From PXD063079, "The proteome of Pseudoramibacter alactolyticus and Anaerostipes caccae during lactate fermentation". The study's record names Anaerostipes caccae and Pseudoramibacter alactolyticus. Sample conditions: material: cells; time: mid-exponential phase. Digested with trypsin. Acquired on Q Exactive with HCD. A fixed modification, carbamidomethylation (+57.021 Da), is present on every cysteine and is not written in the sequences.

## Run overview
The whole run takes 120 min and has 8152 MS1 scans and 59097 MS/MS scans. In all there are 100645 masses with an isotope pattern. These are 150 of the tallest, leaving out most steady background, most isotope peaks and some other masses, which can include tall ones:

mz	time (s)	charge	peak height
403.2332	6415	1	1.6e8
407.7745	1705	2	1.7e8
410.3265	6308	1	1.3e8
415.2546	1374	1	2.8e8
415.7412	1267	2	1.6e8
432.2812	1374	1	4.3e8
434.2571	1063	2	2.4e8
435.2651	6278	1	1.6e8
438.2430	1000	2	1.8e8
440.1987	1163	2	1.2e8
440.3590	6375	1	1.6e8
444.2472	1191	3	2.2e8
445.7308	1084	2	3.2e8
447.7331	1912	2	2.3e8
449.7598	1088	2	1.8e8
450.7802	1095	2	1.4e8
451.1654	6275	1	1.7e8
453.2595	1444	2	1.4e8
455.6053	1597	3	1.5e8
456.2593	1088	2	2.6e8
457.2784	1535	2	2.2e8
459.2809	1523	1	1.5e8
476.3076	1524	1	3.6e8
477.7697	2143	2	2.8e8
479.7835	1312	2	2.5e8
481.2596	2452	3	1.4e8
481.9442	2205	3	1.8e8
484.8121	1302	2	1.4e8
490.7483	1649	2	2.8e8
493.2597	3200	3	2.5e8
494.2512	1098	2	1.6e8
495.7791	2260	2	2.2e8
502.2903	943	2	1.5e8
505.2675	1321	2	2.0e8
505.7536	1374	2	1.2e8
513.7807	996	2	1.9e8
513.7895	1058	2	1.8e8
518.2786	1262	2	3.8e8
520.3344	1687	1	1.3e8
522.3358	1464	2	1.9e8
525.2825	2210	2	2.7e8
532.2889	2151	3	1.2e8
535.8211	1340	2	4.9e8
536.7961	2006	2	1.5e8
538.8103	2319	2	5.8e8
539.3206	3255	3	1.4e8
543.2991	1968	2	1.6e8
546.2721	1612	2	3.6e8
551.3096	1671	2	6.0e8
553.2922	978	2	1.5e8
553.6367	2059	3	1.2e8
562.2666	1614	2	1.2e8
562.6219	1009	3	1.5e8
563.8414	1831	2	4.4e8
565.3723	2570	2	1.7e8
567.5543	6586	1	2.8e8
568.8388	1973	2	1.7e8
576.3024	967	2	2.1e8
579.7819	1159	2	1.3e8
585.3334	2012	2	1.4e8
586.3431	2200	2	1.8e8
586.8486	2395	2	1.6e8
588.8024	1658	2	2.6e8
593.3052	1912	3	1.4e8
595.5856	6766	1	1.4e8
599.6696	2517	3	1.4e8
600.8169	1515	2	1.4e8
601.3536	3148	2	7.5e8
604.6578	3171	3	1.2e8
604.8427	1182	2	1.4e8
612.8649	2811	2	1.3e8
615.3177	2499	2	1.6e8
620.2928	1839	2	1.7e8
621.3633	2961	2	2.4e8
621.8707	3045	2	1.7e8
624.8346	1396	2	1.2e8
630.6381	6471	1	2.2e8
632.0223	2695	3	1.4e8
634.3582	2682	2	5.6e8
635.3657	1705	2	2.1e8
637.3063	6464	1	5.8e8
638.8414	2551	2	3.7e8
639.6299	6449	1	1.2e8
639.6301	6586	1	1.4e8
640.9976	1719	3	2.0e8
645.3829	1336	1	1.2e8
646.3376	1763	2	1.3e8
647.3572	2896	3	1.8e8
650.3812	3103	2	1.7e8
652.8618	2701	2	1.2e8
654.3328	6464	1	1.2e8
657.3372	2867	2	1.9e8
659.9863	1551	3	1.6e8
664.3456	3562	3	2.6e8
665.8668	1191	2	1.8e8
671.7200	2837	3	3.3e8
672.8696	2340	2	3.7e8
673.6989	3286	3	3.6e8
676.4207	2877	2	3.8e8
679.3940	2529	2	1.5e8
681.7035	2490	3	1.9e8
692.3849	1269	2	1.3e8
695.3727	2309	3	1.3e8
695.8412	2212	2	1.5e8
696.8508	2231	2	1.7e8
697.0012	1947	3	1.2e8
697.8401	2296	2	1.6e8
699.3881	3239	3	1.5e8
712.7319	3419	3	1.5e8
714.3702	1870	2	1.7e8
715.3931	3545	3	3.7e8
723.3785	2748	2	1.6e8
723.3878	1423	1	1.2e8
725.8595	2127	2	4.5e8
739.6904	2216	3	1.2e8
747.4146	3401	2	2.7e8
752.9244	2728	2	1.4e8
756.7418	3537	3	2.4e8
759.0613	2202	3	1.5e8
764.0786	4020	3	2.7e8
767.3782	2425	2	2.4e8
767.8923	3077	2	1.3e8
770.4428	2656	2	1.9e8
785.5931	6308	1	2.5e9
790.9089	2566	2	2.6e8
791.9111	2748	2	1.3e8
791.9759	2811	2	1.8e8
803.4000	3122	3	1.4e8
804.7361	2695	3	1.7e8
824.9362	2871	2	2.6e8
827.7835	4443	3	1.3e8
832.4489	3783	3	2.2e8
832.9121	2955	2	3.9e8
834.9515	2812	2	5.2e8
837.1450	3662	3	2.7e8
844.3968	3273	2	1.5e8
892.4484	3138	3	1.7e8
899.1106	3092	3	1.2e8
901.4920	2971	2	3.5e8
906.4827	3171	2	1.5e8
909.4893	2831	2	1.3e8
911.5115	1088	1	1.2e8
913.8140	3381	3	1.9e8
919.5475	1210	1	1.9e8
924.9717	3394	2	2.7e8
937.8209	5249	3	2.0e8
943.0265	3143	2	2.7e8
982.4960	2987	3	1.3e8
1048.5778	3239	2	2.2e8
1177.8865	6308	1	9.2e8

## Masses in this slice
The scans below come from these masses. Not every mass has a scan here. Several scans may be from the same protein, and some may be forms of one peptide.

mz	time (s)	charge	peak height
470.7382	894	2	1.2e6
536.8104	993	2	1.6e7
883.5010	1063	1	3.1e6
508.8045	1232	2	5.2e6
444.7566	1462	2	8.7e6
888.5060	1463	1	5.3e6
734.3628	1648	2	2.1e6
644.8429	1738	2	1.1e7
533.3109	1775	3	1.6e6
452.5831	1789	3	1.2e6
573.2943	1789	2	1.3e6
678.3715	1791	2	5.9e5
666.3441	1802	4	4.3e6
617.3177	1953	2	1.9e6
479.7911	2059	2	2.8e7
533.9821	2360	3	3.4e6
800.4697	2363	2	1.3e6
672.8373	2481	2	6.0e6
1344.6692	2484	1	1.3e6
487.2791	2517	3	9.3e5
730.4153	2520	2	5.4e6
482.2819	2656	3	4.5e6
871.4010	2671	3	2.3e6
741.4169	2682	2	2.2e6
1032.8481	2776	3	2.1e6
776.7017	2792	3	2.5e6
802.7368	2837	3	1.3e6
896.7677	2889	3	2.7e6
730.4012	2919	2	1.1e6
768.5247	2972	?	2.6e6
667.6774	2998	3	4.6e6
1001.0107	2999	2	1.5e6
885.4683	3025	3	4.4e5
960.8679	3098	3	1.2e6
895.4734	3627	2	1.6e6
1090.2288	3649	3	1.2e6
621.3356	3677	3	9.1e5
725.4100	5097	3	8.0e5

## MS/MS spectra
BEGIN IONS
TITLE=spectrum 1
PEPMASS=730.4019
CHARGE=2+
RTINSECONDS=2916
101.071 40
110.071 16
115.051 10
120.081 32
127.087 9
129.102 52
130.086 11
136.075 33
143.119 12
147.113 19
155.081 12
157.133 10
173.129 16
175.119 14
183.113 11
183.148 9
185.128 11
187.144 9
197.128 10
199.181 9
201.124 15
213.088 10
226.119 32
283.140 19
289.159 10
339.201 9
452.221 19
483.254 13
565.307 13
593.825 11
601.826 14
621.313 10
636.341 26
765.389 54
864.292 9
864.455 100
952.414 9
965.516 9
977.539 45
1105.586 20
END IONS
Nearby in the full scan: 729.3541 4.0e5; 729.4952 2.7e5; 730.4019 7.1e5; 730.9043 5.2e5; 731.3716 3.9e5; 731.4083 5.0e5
Assignment: LSGPQIVEAIYNR
Reliability: very strong
Identified fragments: 864.455 [y7], 765.389 [y6], 977.539 [y8], 101.071 [Imm-Q], 136.075 [Imm-Y], 226.119 [internal PQ], 636.341 [y5], 1105.586 [y9], 452.221 [y3], 283.140 [internal GPQ], 173.129 [a2], 201.124 [b2], 601.826 [y10++], 175.119 [y1], 483.254 [b5], 565.307 [y4], 155.081 [internal GP], 185.128 [internal AI], 183.113 [b2-H2O], 157.133 [internal AI-CO], 289.159 [y2], 127.087 [internal GP-CO], 339.201 [internal PQI]

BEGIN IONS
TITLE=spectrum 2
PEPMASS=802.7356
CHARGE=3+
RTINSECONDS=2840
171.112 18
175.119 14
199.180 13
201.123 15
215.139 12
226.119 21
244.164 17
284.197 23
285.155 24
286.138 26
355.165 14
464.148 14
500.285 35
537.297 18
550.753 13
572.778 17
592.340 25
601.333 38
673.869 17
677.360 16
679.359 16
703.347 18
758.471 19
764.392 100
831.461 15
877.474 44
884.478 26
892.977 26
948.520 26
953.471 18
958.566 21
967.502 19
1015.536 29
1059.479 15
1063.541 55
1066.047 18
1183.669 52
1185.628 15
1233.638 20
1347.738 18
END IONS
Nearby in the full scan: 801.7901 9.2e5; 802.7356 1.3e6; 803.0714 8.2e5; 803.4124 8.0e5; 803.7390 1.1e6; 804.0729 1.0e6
Assignment: ADKEGNSIDEIAVDAIYTPVER as its M+1 isotope
Reliability: strong
Identified fragments: 764.392 [y6], 1063.541 [y9], 877.474 [y7], 601.333 [y5], 500.285 [y4], 948.520 [y8], 286.138 [internal AVD], 284.197 [internal IAV], 1233.638 [y11], 953.471 [b18++], 673.869 [y12++], 1059.479 [b10], 175.119 [y1]

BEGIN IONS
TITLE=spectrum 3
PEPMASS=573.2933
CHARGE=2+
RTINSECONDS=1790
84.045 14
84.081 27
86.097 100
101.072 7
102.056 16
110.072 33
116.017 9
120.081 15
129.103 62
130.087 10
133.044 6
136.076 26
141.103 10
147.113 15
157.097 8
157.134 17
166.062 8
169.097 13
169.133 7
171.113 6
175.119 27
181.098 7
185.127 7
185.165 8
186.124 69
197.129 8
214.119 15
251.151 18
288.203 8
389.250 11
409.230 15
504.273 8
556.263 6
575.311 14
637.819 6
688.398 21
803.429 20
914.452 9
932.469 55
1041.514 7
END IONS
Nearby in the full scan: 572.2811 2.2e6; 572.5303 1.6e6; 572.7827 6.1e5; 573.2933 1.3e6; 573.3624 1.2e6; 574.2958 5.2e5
Assignment: NVEDLADTIR
Reliability: very strong
Identified fragments: 86.097 [Imm-L/I], 186.124 [a2], 932.469 [y8], 175.119 [y1], 688.398 [y6], 803.429 [y7], 157.134 [internal LA-CO], 102.056 [Imm-E], 214.119 [b2], 84.045 [Imm-E-H2O], 575.311 [y5], 389.250 [y3], 914.452 [y8-H2O], 288.203 [y2], 504.273 [y4], 185.127 [internal LA]

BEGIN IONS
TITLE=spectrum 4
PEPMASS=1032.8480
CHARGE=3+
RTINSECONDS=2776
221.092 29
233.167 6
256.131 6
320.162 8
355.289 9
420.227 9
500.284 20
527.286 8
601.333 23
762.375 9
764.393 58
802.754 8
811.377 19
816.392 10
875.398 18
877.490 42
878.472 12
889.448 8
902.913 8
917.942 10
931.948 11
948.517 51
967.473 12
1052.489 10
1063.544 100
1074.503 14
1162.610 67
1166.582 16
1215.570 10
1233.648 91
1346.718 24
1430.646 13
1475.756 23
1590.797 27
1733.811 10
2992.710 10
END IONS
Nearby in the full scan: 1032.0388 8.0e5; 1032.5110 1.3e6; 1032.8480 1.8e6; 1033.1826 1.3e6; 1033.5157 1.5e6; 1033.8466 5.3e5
Assignment: GYVGADKADKEGNSIDEIAVDAIYTPVER as its M+1 isotope
Reliability: very strong
Identified fragments: 1063.544 [y9], 1233.648 [y11], 1162.610 [y10], 764.393 [y6], 948.517 [y8], 877.490 [y7], 221.092 [b2], 1590.797 [y14], 1346.718 [y12], 601.333 [y5], 1475.756 [y13], 500.284 [y4], 875.398 [b17++], 1166.582 [b23++], 1074.503 [b21++], 967.473 [b19++], 931.948 [b18++], 762.375 [b8], 320.162 [b3]

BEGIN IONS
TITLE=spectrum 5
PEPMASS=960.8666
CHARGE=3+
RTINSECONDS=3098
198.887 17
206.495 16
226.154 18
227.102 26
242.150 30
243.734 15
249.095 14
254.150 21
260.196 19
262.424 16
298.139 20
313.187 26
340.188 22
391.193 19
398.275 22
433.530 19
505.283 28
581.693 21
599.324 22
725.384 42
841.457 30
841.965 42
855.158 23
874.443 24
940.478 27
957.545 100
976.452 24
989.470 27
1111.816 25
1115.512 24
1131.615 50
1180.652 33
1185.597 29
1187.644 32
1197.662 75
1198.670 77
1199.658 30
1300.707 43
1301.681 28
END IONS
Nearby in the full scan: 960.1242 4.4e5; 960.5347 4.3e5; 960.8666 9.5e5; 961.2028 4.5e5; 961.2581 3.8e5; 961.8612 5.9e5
Assignment: IKGVLHEFSSVPGVKEDVPEIIMNIK as its M+2 isotope
Reliability: weak
Identified fragments: 957.545 [y8], 1198.670 [b11 isotope], 1197.662 [b11], 1300.707 [y11], 841.965 [y15++ isotope], 1180.652 [b11-NH3], 1187.644 [b22++], 841.457 [y15++], 505.283 [y4], 1301.681 [b24-NH3++], 599.324 [b11++], 398.275 [b4], 340.188 [internal PEI], 254.150 [internal VPG], 260.196 [y2]

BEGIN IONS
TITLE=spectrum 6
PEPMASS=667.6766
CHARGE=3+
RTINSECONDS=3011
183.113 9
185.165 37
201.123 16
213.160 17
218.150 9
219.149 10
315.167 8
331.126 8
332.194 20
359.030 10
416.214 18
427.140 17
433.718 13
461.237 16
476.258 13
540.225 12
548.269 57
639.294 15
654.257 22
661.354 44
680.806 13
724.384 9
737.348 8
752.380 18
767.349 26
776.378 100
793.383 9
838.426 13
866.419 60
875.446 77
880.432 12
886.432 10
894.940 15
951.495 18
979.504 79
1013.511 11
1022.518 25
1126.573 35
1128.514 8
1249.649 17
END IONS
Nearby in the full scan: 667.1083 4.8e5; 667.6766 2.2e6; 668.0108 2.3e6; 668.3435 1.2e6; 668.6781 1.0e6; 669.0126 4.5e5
Assignment: VLCEHLNLFVDLSENAK
Reliability: very strong
Identified fragments: 776.378 [y7], 979.504 [b8], 875.446 [y8], 866.419 [b7], 548.269 [y5], 661.354 [y6], 185.165 [a2], 1126.573 [b9], 1022.518 [y9], 332.194 [y3], 752.380 [b6], 1249.649 [y11], 427.140 [internal CEH], 213.160 [b2], 201.123 [y2-NH3], 461.237 [y4], 894.940 [y15++], 639.294 [b5], 838.426 [a7], 433.718 [b7++], 540.225 [internal LCEH], 886.432 [y15-NH3++], 724.384 [a6], 218.150 [y2], 331.126 [internal SEN], 315.167 [y3-NH3]

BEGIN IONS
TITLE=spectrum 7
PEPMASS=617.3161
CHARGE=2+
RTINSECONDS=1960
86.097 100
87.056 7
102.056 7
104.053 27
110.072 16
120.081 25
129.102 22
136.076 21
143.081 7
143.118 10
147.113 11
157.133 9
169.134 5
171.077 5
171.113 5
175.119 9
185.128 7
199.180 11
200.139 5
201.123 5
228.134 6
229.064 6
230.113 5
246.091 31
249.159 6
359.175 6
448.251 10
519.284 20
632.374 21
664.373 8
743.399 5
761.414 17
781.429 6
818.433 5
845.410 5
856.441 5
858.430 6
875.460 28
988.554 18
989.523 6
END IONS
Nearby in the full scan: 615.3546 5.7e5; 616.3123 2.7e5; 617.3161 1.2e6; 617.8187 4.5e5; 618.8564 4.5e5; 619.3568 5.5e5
Assignment: MNLNELATATR
Reliability: very strong
Identified fragments: 86.097 [Imm-L/I], 246.091 [b2], 875.460 [y8], 104.053 [Imm-M], 632.374 [y6], 519.284 [y5], 988.554 [y9], 761.414 [y7], 448.251 [y4], 175.119 [y1], 157.133 [internal LA-CO], 102.056 [Imm-E], 185.128 [internal LA], 87.056 [Imm-N], 858.430 [y8-NH3], 229.064 [b2-NH3], 228.134 [internal NL], 359.175 [b3], 200.139 [internal NL-CO], 743.399 [y7-H2O]

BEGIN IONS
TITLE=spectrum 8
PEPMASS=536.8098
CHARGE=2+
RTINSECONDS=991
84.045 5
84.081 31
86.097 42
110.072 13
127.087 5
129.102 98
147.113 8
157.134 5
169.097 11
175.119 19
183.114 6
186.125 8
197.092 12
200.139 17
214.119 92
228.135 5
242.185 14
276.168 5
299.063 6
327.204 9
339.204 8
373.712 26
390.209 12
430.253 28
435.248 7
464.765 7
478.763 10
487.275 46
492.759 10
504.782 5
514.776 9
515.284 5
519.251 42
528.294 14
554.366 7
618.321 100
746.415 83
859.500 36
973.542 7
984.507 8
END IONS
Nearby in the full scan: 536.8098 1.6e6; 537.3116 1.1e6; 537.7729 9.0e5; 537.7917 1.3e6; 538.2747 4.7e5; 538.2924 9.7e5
Assignment: VNLKVENTR
Reliability: very strong
Identified fragments: 618.321 [y5], 214.119 [b2], 746.415 [y6], 487.275 [y8++], 519.251 [y4], 86.097 [Imm-L/I], 859.500 [y7], 84.081 [Imm-K-NH3], 430.253 [y7++], 373.712 [y6++], 175.119 [y1], 200.139 [internal NL-CO], 242.185 [internal LK], 528.294 [precursor-NH3++], 390.209 [y3], 197.092 [b2-NH3], 478.763 [y8-NH3++], 327.204 [b3], 186.125 [a2], 554.366 [b5], 973.542 [y8], 228.135 [internal NL], 276.168 [y2], 84.045 [Imm-E-H2O]

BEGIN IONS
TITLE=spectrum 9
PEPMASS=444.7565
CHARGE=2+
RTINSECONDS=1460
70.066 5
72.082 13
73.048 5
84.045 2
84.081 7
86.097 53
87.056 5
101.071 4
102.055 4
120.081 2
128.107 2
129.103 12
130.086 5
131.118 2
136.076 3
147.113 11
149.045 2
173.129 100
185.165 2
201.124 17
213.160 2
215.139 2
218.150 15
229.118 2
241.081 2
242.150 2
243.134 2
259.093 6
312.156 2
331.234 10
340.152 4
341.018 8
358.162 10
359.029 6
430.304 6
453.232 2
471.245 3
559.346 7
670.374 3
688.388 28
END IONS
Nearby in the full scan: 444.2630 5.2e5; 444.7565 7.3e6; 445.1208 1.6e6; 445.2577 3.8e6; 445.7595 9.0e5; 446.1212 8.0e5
Assignment: SLEEVLAK
Reliability: very strong
Identified fragments: 173.129 [a2], 86.097 [Imm-L/I], 688.388 [y6], 201.124 [b2], 218.150 [y2], 72.082 [Imm-V], 129.103 [y1-H2O], 147.113 [y1], 358.162 [internal EEV], 331.234 [y3], 559.346 [y5], 84.081 [Imm-K-NH3], 259.093 [internal EE], 430.304 [y4], 130.086 [y1-NH3], 102.055 [Imm-E], 340.152 [internal EEV-H2O], 670.374 [y6-H2O], 471.245 [internal LEEV], 312.156 [b3-H2O], 215.139 [internal LE-CO], 84.045 [Imm-E-H2O], 229.118 [internal EV], 243.134 [internal LE], 185.165 [internal VL-CO], 241.081 [internal EE-H2O], 213.160 [internal VL]

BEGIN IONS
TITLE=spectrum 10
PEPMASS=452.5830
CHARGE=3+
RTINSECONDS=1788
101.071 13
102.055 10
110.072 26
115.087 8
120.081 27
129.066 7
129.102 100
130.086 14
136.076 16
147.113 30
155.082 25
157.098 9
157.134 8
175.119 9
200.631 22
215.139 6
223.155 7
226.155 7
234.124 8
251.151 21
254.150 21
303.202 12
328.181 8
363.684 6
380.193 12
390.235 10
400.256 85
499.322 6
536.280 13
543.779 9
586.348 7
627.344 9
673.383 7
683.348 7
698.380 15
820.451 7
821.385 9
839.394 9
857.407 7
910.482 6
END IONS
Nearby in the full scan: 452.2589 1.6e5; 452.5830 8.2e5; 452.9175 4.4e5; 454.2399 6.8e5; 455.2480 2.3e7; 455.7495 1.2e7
Assignment: GVLHEFSSVPGVK
Reliability: very strong
Identified fragments: 129.102 [a2], 400.256 [y4], 147.113 [y1], 120.081 [Imm-F], 110.072 [Imm-H], 155.082 [internal PG], 200.631 [y4++], 251.151 [internal LH], 254.150 [internal VPG], 130.086 [y1-NH3], 536.280 [b5], 303.202 [y3], 380.193 [internal LHE], 102.055 [Imm-E], 543.779 [y10++], 839.394 [b8-H2O], 157.098 [b2], 223.155 [internal LH-CO], 857.407 [b8], 673.383 [y7], 586.348 [y6], 820.451 [y8], 683.348 [b6], 499.322 [y5]

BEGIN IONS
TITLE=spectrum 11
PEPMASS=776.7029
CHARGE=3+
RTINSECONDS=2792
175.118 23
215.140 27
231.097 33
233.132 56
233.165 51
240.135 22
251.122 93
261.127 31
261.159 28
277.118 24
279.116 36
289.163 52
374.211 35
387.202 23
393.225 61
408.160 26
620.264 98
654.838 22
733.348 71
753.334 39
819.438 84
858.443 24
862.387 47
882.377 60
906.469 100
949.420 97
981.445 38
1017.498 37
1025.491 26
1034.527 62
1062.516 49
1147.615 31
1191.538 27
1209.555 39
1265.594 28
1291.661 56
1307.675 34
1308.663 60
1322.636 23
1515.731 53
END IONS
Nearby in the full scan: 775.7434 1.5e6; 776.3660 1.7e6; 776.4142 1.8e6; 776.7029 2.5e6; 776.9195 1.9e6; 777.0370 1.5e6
Assignment: MFEFEKPNIEISEISEDNR as its M+1 isotope
Reliability: very strong
Identified fragments: 620.264 [y5], 949.420 [y8], 251.122 [a2], 733.348 [y6], 1515.731 [y13], 289.163 [y2], 1062.516 [y9], 862.387 [y7], 279.116 [b2], 1265.594 [b10], 1191.538 [y10], 408.160 [b3], 175.118 [y1]

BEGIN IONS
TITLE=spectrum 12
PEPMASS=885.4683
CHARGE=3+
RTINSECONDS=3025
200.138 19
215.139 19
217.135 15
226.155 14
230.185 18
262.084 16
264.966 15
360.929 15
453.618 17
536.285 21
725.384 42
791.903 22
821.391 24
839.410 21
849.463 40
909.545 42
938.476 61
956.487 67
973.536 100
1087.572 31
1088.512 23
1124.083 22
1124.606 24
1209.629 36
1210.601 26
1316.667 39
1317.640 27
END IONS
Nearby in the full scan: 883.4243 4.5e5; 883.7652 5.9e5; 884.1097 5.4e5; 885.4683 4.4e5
Assignment: GVLHEFSSVPGVKEDVPEIIM[Oxidation]NIK as its M+1 isotope
Reliability: strong
Identified fragments: 973.536 [y8], 956.487 [b9], 938.476 [b9-H2O], 909.545 [y8-CH4SO], 849.463 [y15++], 1316.667 [y11], 1209.629 [b12], 1124.083 [y20++], 839.410 [b8-H2O], 536.285 [b5], 262.084 [internal M[Oxidation]N]

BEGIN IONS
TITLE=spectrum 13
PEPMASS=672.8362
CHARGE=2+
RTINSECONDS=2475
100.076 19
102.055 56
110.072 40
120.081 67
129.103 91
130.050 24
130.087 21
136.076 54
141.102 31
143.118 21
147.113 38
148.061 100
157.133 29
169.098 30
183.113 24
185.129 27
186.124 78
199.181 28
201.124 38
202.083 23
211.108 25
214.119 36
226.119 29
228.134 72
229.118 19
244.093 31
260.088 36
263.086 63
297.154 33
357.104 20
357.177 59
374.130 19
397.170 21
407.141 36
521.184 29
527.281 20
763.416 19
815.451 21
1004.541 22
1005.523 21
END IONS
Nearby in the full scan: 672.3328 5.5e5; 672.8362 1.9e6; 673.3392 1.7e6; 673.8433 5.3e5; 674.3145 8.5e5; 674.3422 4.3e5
Assignment: LNELGLALNSGDE
Reliability: very strong
Identified fragments: 148.061 [y1], 228.134 [b2], 263.086 [y2], 357.177 [b3], 102.055 [Imm-E], 260.088 [internal SGD], 407.141 [y4], 521.184 [y5], 211.108 [b2-NH3], 130.050 [y1-H2O], 527.281 [b5], 374.130 [internal NSGD]

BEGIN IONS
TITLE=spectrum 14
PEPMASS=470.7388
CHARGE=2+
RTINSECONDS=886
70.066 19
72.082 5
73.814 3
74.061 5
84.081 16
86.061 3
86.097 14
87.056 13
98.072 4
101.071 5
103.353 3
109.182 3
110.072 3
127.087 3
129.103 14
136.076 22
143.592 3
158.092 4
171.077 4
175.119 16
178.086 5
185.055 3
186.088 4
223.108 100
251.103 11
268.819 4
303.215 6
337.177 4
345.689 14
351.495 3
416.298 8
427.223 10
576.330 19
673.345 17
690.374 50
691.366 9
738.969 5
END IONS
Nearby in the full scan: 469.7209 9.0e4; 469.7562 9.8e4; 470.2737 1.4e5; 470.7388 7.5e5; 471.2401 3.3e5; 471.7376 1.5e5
Assignment: SYNCLKR
Reliability: very strong
Identified fragments: 223.108 [a2], 690.374 [y5], 136.076 [Imm-Y], 576.330 [y4], 673.345 [y5-NH3], 175.119 [y1], 84.081 [Imm-K-NH3], 345.689 [y5++], 86.097 [Imm-L/I], 87.056 [Imm-N], 251.103 [b2], 427.223 [y6++], 416.298 [y3], 303.215 [y2], 337.177 [y5-NH3++], 158.092 [y1-NH3]

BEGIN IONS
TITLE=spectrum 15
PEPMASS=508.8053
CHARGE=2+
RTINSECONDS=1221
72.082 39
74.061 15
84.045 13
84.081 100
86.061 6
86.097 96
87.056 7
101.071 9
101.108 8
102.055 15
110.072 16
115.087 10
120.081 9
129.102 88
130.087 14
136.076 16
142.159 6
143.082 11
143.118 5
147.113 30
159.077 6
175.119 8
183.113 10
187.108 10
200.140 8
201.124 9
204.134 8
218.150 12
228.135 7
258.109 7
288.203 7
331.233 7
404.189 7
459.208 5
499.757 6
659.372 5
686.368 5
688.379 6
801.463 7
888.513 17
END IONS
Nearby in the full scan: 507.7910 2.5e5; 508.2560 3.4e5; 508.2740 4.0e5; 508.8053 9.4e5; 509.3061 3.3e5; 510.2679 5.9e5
Against scan 9, the neutral mass is about 128.10 Da heavier. The peaks in common include that scan's y1, y2, y3 and y6.
Assignment: KSLEEVLAK
Reliability: very strong
Identified fragments: 84.081 [Imm-K-NH3], 86.097 [Imm-L/I], 129.102 [y1-H2O], 72.082 [Imm-V], 147.113 [y1], 888.513 [y8], 102.055 [Imm-E], 130.087 [y1-NH3], 84.045 [Imm-E-H2O], 218.150 [y2], 201.124 [y2-NH3], 101.108 [a1], 200.140 [y2-H2O], 801.463 [y7], 331.233 [y3], 688.379 [y6], 459.208 [internal SLEE], 686.368 [b6]

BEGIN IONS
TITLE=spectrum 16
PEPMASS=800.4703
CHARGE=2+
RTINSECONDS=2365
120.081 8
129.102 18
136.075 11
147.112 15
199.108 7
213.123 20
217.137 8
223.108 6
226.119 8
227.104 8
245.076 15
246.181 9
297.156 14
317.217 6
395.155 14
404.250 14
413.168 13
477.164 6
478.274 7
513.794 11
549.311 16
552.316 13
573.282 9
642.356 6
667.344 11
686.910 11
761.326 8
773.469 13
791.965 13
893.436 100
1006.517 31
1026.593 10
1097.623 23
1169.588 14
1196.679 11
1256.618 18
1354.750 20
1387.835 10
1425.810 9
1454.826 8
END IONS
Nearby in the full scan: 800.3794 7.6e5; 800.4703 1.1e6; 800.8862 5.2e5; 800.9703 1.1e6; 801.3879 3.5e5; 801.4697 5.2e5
Assignment: RIMLSSLPGAAVSAVK
Reliability: strong
Identified fragments: 1097.623 [b11], 1354.750 [b14], 129.102 [y1-H2O], 549.311 [b11++], 147.112 [y1], 404.250 [y4], 297.156 [internal PGAA], 791.965 [precursor-NH3++], 513.794 [b10++], 1196.679 [b12], 1026.593 [b10], 246.181 [y2], 1425.810 [y15-H2O], 226.119 [internal PGA], 478.274 [b9++], 317.217 [y3], 642.356 [b13++]
Likely also present: EDVSYLPEDYTLR (2+), giving 245.076 [b2], 552.316 [y4], 667.344 [y5], 893.436 [y7], 1006.517 [y8], 1169.588 [y9], 1256.618 [y10]

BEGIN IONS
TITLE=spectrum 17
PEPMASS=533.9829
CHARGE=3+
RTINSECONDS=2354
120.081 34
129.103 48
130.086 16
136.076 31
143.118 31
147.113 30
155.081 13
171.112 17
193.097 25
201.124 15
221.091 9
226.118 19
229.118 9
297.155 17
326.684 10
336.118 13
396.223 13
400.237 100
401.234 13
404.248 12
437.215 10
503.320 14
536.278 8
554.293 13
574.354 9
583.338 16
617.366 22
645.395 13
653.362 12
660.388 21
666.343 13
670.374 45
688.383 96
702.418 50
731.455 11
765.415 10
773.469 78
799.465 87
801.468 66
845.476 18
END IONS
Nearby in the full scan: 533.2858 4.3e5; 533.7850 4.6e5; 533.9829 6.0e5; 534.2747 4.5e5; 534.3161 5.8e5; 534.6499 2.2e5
Assignment: RIMLSSLPGAAVSAVK
Reliability: very strong
Identified fragments: 400.237 [y9++], 688.383 [b6], 799.465 [y9], 773.469 [a7], 801.468 [b7], 702.418 [y8], 129.103 [y1-H2O], 670.374 [b6-H2O], 143.118 [internal AV-CO], 147.113 [y1], 660.388 [a6], 226.118 [internal PGA], 171.112 [internal AV], 297.155 [internal PGAA], 130.086 [y1-NH3], 583.338 [b5-H2O], 201.124 [b3++], 503.320 [y5], 155.081 [internal PG], 396.223 [internal PGAAV], 401.234 [b3], 645.395 [y7], 404.248 [y4], 574.354 [y6]

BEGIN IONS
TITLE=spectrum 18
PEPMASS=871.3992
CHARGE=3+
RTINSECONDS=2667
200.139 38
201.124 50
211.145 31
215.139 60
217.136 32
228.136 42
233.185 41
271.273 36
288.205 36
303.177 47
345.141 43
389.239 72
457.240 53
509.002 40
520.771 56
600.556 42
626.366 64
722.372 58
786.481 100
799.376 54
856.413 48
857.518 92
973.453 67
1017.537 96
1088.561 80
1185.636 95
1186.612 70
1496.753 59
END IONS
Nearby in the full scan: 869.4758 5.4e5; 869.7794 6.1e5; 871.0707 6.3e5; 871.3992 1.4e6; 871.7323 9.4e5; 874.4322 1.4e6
Assignment: no reliable match

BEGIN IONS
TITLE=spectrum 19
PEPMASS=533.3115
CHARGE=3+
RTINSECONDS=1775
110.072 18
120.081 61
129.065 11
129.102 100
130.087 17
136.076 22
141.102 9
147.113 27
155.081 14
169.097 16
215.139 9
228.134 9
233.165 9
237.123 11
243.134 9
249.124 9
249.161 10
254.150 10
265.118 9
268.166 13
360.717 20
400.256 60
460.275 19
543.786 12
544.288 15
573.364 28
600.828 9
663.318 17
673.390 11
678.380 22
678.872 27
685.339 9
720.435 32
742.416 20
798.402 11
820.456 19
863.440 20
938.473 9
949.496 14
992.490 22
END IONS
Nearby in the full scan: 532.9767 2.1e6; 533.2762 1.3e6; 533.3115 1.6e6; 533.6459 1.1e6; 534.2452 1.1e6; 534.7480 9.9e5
Assignment: IKGVLHEFSSVPGVK as its M+1 isotope
Reliability: very strong
Identified fragments: 129.102 [y1-H2O], 120.081 [Imm-F], 400.256 [y4], 147.113 [y1], 678.380 [y13++], 742.416 [y14++], 820.456 [y8], 110.072 [Imm-H], 130.087 [y1-NH3], 544.288 [y10++ isotope], 949.496 [y9], 543.786 [y10++], 673.390 [y7], 254.150 [internal VPG], 141.102 [b3-H2O++]

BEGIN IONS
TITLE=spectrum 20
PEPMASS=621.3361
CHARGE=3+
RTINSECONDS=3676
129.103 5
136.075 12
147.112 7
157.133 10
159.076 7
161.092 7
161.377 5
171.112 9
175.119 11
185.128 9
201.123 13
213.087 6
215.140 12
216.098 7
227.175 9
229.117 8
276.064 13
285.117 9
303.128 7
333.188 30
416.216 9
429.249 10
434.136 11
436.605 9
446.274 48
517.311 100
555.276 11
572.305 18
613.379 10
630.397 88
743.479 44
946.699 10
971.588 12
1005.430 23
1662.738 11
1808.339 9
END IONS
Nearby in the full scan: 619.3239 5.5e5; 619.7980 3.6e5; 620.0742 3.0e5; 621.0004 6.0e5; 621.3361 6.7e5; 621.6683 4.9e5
Assignment: TSNLGVSACDLLIAIGTR as its M+1 isotope
Reliability: very strong
Identified fragments: 517.311 [y5], 630.397 [y6], 446.274 [y4], 743.479 [y7], 333.188 [y3], 1005.430 [b10], 572.305 [b6], 276.064 [internal CD], 201.123 [internal DL-CO], 971.588 [y9], 555.276 [b6-NH3], 175.119 [y1], 434.136 [internal SACD], 429.249 [y4-NH3], 157.133 [internal IA-CO], 185.128 [internal IA], 285.117 [b3-H2O], 171.112 [internal LG], 227.175 [internal LL], 416.216 [b4], 229.117 [internal DL], 303.128 [b3], 159.076 [internal SA], 161.092 [a2]

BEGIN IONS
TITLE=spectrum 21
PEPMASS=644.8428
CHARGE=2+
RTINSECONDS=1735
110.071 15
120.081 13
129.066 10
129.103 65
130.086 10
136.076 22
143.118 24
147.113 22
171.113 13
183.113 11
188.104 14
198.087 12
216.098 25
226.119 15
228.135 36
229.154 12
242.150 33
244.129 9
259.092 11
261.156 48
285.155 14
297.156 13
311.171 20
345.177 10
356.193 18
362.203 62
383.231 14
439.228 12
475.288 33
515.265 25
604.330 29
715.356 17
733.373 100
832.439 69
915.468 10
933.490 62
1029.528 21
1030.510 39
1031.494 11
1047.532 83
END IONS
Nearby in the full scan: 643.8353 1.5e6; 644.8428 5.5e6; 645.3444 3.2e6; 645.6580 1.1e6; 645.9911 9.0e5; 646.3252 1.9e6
Assignment: AGINTVEELTNK
Reliability: very strong
Identified fragments: 733.373 [y6], 1047.532 [y9], 832.439 [y7], 129.103 [y1-H2O], 362.203 [y3], 933.490 [y8], 261.156 [y2], 1030.510 [y9-NH3], 228.135 [internal IN], 242.150 [b3], 475.288 [y4], 604.330 [y5], 216.098 [internal NT], 515.265 [y9-H2O++], 143.118 [internal GI-CO], 147.113 [y1], 1029.528 [y9-H2O], 356.193 [b4], 715.356 [y6-H2O], 188.104 [internal NT-CO], 285.155 [internal GIN], 171.113 [internal GI], 198.087 [internal NT-H2O], 439.228 [b5-H2O], 259.092 [internal EE], 345.177 [y3-NH3], 129.066 [b2], 130.086 [y1-NH3], 244.129 [y2-NH3]

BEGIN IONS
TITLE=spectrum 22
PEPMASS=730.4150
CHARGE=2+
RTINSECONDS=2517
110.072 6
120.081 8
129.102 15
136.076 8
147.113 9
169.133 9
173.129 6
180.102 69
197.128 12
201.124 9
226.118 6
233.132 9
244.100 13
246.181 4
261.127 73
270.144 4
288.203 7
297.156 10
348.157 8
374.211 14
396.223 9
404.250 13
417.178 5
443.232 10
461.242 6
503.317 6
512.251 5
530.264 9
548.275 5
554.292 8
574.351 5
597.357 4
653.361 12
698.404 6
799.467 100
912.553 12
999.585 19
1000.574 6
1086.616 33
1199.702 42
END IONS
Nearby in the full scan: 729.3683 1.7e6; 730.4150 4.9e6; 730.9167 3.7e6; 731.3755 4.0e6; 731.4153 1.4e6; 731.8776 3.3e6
Against scan 16, the neutral mass is about 140.11 Da lighter. The peaks in common include scan 16's y1, y2 and y4.
Assignment: IM[Oxidation]LSSLPGAAVSAVK
Reliability: very strong
Identified fragments: 799.467 [y9], 261.127 [b2], 1199.702 [y13], 1086.616 [y12], 999.585 [y11], 129.102 [y1-H2O], 374.211 [b3], 404.250 [y4], 197.128 [b2-CH4SO], 912.553 [y10], 297.156 [internal PGAA], 443.232 [b4-H2O], 530.264 [b5-H2O], 396.223 [internal PGAAV], 147.113 [y1], 233.132 [a2], 201.124 [internal LS], 348.157 [internal M[Oxidation]LS], 461.242 [b4], 173.129 [internal LS-CO], 226.118 [internal PGA], 503.317 [y5], 548.275 [b5], 574.351 [y6], 597.357 [b6-CH4SO], 246.181 [y2]

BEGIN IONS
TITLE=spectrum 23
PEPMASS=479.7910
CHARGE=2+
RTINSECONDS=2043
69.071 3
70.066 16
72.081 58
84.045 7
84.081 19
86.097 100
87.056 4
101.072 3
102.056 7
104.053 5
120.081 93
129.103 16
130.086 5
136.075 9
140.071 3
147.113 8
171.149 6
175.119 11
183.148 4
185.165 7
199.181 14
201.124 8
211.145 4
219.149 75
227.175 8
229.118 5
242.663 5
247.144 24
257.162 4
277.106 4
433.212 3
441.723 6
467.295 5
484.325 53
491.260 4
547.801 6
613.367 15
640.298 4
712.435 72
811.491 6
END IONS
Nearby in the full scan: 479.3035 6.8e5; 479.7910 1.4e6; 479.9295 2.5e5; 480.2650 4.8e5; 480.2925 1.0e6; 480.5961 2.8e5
Assignment: FVVEPLVR
Reliability: very strong
Identified fragments: 86.097 [Imm-L/I], 120.081 [Imm-F], 219.149 [a2], 712.435 [y6], 72.081 [Imm-V], 484.325 [y4], 247.144 [b2], 70.066 [Imm-P], 613.367 [y5], 175.119 [y1], 201.124 [internal VE-CO], 84.045 [Imm-E-H2O], 102.056 [Imm-E], 467.295 [y4-NH3], 242.663 [y4++], 229.118 [internal VE], 183.148 [internal PL-CO], 211.145 [internal PL], 257.162 [y2-NH3]

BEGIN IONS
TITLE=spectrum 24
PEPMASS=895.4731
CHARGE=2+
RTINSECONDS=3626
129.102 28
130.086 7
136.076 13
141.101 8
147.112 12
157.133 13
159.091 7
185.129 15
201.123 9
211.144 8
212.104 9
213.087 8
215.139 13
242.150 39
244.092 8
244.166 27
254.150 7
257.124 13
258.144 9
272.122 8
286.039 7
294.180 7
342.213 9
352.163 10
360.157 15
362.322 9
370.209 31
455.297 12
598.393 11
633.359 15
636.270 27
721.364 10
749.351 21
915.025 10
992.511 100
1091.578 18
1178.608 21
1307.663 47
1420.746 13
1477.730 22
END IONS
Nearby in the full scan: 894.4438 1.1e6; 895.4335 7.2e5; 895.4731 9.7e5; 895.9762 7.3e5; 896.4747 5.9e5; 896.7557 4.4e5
Assignment: AIGAGIESVPDFFELPK
Reliability: very strong
Identified fragments: 992.511 [y8], 1307.663 [y11], 242.150 [b3], 370.209 [b5], 129.102 [y1-H2O], 636.270 [internal PDFFE], 244.166 [y2], 749.351 [internal PDFFEL], 1178.608 [y10], 1091.578 [y9], 360.157 [internal PDF], 633.359 [y5], 185.129 [b2], 1420.746 [y12], 157.133 [a2], 147.112 [y1], 342.213 [a5], 213.087 [internal PD], 211.144 [internal LP], 130.086 [y1-NH3]

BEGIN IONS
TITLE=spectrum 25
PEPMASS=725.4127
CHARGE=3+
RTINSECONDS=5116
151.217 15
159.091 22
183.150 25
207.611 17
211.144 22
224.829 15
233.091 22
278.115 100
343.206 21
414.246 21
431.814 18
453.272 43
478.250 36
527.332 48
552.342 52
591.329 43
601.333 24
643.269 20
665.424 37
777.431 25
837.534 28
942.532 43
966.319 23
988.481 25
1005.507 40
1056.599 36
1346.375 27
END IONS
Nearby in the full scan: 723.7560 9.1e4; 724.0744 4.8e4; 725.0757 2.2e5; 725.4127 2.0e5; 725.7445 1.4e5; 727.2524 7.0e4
Assignment: YNIPIIEVIINNSVLGM[Oxidation]VR as its M+1 isotope
Reliability: strong
Identified fragments: 278.115 [b2], 552.342 [internal PIIEV], 527.332 [y5-CH4SO], 591.329 [y5], 453.272 [internal PIIE], 942.532 [b8], 1005.507 [y9], 665.424 [internal PIIEVI], 478.250 [y4], 777.431 [y7], 988.481 [y9-NH3], 601.333 [b5], 414.246 [y4-CH4SO]

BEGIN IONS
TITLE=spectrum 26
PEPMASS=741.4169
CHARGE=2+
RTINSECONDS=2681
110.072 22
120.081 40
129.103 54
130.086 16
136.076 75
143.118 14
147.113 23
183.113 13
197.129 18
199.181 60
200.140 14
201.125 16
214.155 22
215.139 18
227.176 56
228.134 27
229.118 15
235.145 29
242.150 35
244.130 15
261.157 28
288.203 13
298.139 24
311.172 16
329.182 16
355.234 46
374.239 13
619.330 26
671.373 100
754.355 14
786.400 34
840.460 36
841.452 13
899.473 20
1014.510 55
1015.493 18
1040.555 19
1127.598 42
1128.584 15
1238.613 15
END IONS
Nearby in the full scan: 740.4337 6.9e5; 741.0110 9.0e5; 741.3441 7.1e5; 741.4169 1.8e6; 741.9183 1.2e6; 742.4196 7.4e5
Assignment: ILQIDIDPAEINK
Reliability: very strong
Identified fragments: 671.373 [y6], 199.181 [a2], 227.176 [b2], 1014.510 [y9], 129.103 [y1-H2O], 355.234 [b3], 1127.598 [y10], 242.150 [internal LQ], 786.400 [y7], 261.157 [y2], 228.134 [internal IN], 619.330 [y11-H2O++], 298.139 [internal PAE], 147.113 [y1], 214.155 [internal LQ-CO], 130.086 [y1-NH3], 201.125 [internal ID-CO], 229.118 [internal ID], 244.130 [y2-NH3], 200.140 [internal IN-CO], 374.239 [y3]

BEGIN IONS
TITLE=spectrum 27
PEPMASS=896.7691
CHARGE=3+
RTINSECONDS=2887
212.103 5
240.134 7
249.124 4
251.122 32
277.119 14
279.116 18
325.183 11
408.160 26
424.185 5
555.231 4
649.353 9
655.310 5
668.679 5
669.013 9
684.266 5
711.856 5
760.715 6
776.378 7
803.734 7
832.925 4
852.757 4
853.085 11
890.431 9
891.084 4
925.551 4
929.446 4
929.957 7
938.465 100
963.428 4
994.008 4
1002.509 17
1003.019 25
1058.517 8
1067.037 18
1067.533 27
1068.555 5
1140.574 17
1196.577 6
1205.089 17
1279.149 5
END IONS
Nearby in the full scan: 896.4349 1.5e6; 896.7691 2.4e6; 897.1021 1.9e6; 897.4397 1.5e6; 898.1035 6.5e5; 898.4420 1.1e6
Assignment: MFEFEKPNIEISEISEDNRFGR as its M+1 isotope
Reliability: strong
Identified fragments: 938.465 [y16++], 251.122 [a2], 1067.533 [y18++ isotope], 408.160 [b3], 1003.019 [y17++ isotope], 1067.037 [y18++], 279.116 [b2], 1205.089 [y20++], 1140.574 [y19++], 1002.509 [y17++], 277.119 [internal FE], 325.183 [y5++], 853.085 [y21+++ isotope], 649.353 [y5], 890.431 [precursor-H2O+++], 1058.517 [y18-NH3++], 929.957 [y16-NH3++], 803.734 [y20+++], 776.378 [y13++], 1196.577 [y20-NH3++], 760.715 [y19+++], 655.310 [y11++], 424.185 [internal FEF], 711.856 [y12++], 684.266 [b5], 212.103 [internal PN], 249.124 [internal FE-CO], 852.757 [y21+++], 832.925 [y14++], 994.008 [y17-NH3++], 555.231 [b4], 929.446 [y16-H2O++], 963.428 [y8-NH3]

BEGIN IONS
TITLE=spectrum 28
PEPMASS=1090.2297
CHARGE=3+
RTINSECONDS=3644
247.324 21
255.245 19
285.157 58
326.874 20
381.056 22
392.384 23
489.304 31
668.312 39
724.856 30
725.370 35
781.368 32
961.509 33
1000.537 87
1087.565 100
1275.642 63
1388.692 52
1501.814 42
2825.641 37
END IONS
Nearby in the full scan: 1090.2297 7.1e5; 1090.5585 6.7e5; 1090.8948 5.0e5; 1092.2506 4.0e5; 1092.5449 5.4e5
Assignment: VGQVTDYDKLTLDVFTNGTLSPDEAVSLAAK as its M+1 isotope
Reliability: weak
Alternative assignments: VGQVTDYDKLTLDVFTN[Deamidated]GTLSPDEAVSLAAK (very weak)
Identified fragments for the leading candidate: 1087.565 [y11], 1000.537 [y10], 285.157 [b3], 489.304 [y5]

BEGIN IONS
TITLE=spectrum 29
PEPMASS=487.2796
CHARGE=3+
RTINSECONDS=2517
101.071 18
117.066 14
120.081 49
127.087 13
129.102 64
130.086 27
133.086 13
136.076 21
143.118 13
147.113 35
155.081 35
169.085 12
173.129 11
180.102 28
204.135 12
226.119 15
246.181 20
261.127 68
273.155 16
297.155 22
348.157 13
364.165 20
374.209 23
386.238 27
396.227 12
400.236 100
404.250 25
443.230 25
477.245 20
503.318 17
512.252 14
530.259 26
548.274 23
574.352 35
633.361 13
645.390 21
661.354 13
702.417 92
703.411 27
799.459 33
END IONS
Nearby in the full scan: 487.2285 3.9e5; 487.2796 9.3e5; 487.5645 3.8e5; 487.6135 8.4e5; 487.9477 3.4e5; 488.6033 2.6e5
Same neutral mass as scan 22, in a different charge state and at about the same time. The peaks in common include that scan's b3, b5, y1, y2, y4, y5, y6 and y9.
Assignment: IM[Oxidation]LSSLPGAAVSAVK
Reliability: very strong
Identified fragments: 400.236 [y9++], 702.417 [y8], 261.127 [b2], 129.102 [y1-H2O], 147.113 [y1], 155.081 [internal PG], 574.352 [y6], 799.459 [y9], 386.238 [y4-H2O], 130.086 [y1-NH3], 530.259 [b5-H2O], 443.230 [b4-H2O], 404.250 [y4], 548.274 [b5], 374.209 [b3], 297.155 [internal PGAA], 645.390 [y7], 246.181 [y2], 503.318 [y5], 226.119 [internal PGA], 633.361 [a6], 661.354 [b6], 127.087 [internal PG-CO], 348.157 [internal M[Oxidation]LS], 396.227 [internal PGAAV]

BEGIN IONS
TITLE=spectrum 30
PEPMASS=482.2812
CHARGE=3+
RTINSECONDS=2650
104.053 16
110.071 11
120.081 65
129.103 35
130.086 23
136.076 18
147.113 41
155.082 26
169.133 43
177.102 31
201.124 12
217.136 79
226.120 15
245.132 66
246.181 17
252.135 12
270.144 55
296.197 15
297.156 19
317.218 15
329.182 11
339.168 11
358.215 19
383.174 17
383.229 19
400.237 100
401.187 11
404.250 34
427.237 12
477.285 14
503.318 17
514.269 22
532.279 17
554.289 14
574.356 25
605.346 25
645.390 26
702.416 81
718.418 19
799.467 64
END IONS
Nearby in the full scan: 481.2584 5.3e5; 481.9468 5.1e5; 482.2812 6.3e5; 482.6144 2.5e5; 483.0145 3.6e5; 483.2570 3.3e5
Assignment: IMLSSLPGAAVSAVK as its M+1 isotope
Reliability: very strong
Identified fragments: 400.237 [y9++], 702.416 [y8], 217.136 [a2], 245.132 [b2], 799.467 [y9], 147.113 [y1], 129.103 [y1-H2O], 404.250 [y4], 155.082 [internal PG], 645.390 [y7], 574.356 [y6], 130.086 [y1-NH3], 514.269 [b5-H2O], 297.156 [internal PGAA], 358.215 [b3], 503.318 [y5], 246.181 [y2], 532.279 [b5], 104.053 [Imm-M], 226.120 [internal PGA], 317.218 [y3], 201.124 [internal LS], 427.237 [b4-H2O], 329.182 [internal AAVS]

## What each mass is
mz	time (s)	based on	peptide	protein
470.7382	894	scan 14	SYNCLKR	rpoA
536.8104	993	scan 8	VNLKVENTR	rpoA
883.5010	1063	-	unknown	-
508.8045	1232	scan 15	KSLEEVLAK	rpoA
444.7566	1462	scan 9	SLEEVLAK	rpoA
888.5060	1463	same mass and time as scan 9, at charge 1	SLEEVLAK	rpoA
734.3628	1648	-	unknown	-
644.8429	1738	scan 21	AGINTVEELTNK	rpoA
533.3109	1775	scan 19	IKGVLHEFSSVPGVK as its M+1 isotope	rpoA
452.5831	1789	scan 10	GVLHEFSSVPGVK	rpoA
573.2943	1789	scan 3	NVEDLADTIR	ilvB
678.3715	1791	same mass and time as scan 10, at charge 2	GVLHEFSSVPGVK	rpoA
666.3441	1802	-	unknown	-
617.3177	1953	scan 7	MNLNELATATR	ilvB
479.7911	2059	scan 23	FVVEPLVR	rpoA
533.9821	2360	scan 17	RIMLSSLPGAAVSAVK	rpoA
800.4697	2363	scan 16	RIMLSSLPGAAVSAVK	rpoA
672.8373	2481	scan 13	LNELGLALNSGDE	rpoA
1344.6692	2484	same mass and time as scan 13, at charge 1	LNELGLALNSGDE	rpoA
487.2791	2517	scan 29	IM[Oxidation]LSSLPGAAVSAVK	rpoA
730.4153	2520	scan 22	IM[Oxidation]LSSLPGAAVSAVK	rpoA
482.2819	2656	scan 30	IMLSSLPGAAVSAVK as its M+1 isotope	rpoA
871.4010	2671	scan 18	unknown	-
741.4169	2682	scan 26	ILQIDIDPAEINK	ilvB
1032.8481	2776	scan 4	GYVGADKADKEGNSIDEIAVDAIYTPVER as its M+1 isotope	rpoA
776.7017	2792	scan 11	MFEFEKPNIEISEISEDNR as its M+1 isotope	rpoA
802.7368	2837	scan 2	ADKEGNSIDEIAVDAIYTPVER as its M+1 isotope	rpoA
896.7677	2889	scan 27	MFEFEKPNIEISEISEDNRFGR as its M+1 isotope	rpoA
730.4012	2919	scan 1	LSGPQIVEAIYNR	ilvB
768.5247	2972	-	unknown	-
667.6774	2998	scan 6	VLCEHLNLFVDLSENAK	rpoA
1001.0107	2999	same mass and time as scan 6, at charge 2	VLCEHLNLFVDLSENAK	rpoA
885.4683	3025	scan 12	GVLHEFSSVPGVKEDVPEIIM[Oxidation]NIK as its M+1 isotope	rpoA
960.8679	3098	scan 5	IKGVLHEFSSVPGVKEDVPEIIMNIK as its M+2 isotope (uncertain)	rpoA, if the peptide is right
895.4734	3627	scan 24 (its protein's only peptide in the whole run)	AIGAGIESVPDFFELPK	Protein phosphatase 2C (B0MG98) (rests on one peptide)
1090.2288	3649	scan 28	VGQVTDYDKLTLDVFTNGTLSPDEAVSLAAK as its M+1 isotope (uncertain)	rpoA, if the peptide is right
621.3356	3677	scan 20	TSNLGVSACDLLIAIGTR as its M+1 isotope	ilvB
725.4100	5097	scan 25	YNIPIIEVIINNSVLGM[Oxidation]VR as its M+1 isotope	ilvB

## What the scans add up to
- Scans 1, 3, 7, 20, 25 and 26: 6 peptides of Acetolactate synthase (ilvB, B0MCE4, Anaerostipes caccae). These scans cover residues 135-144, 262-279, 297-309, 360-372 and 441-470 of its 562 residues.
- Scans 2, 4, 6, 8, 9, 10, 11, 12, 13, 14, 15, 16, 17, 19, 21, 22, 23, 27, 29 and 30: 17 peptides of DNA-directed RNA polymerase subunit alpha (rpoA, B0MGW4, Anaerostipes caccae). These scans cover residues 1-30, 42-83, 150-187, 219-235, 265-283 and 297-318 of its 318 residues. Scans 5 and 28 may belong here too.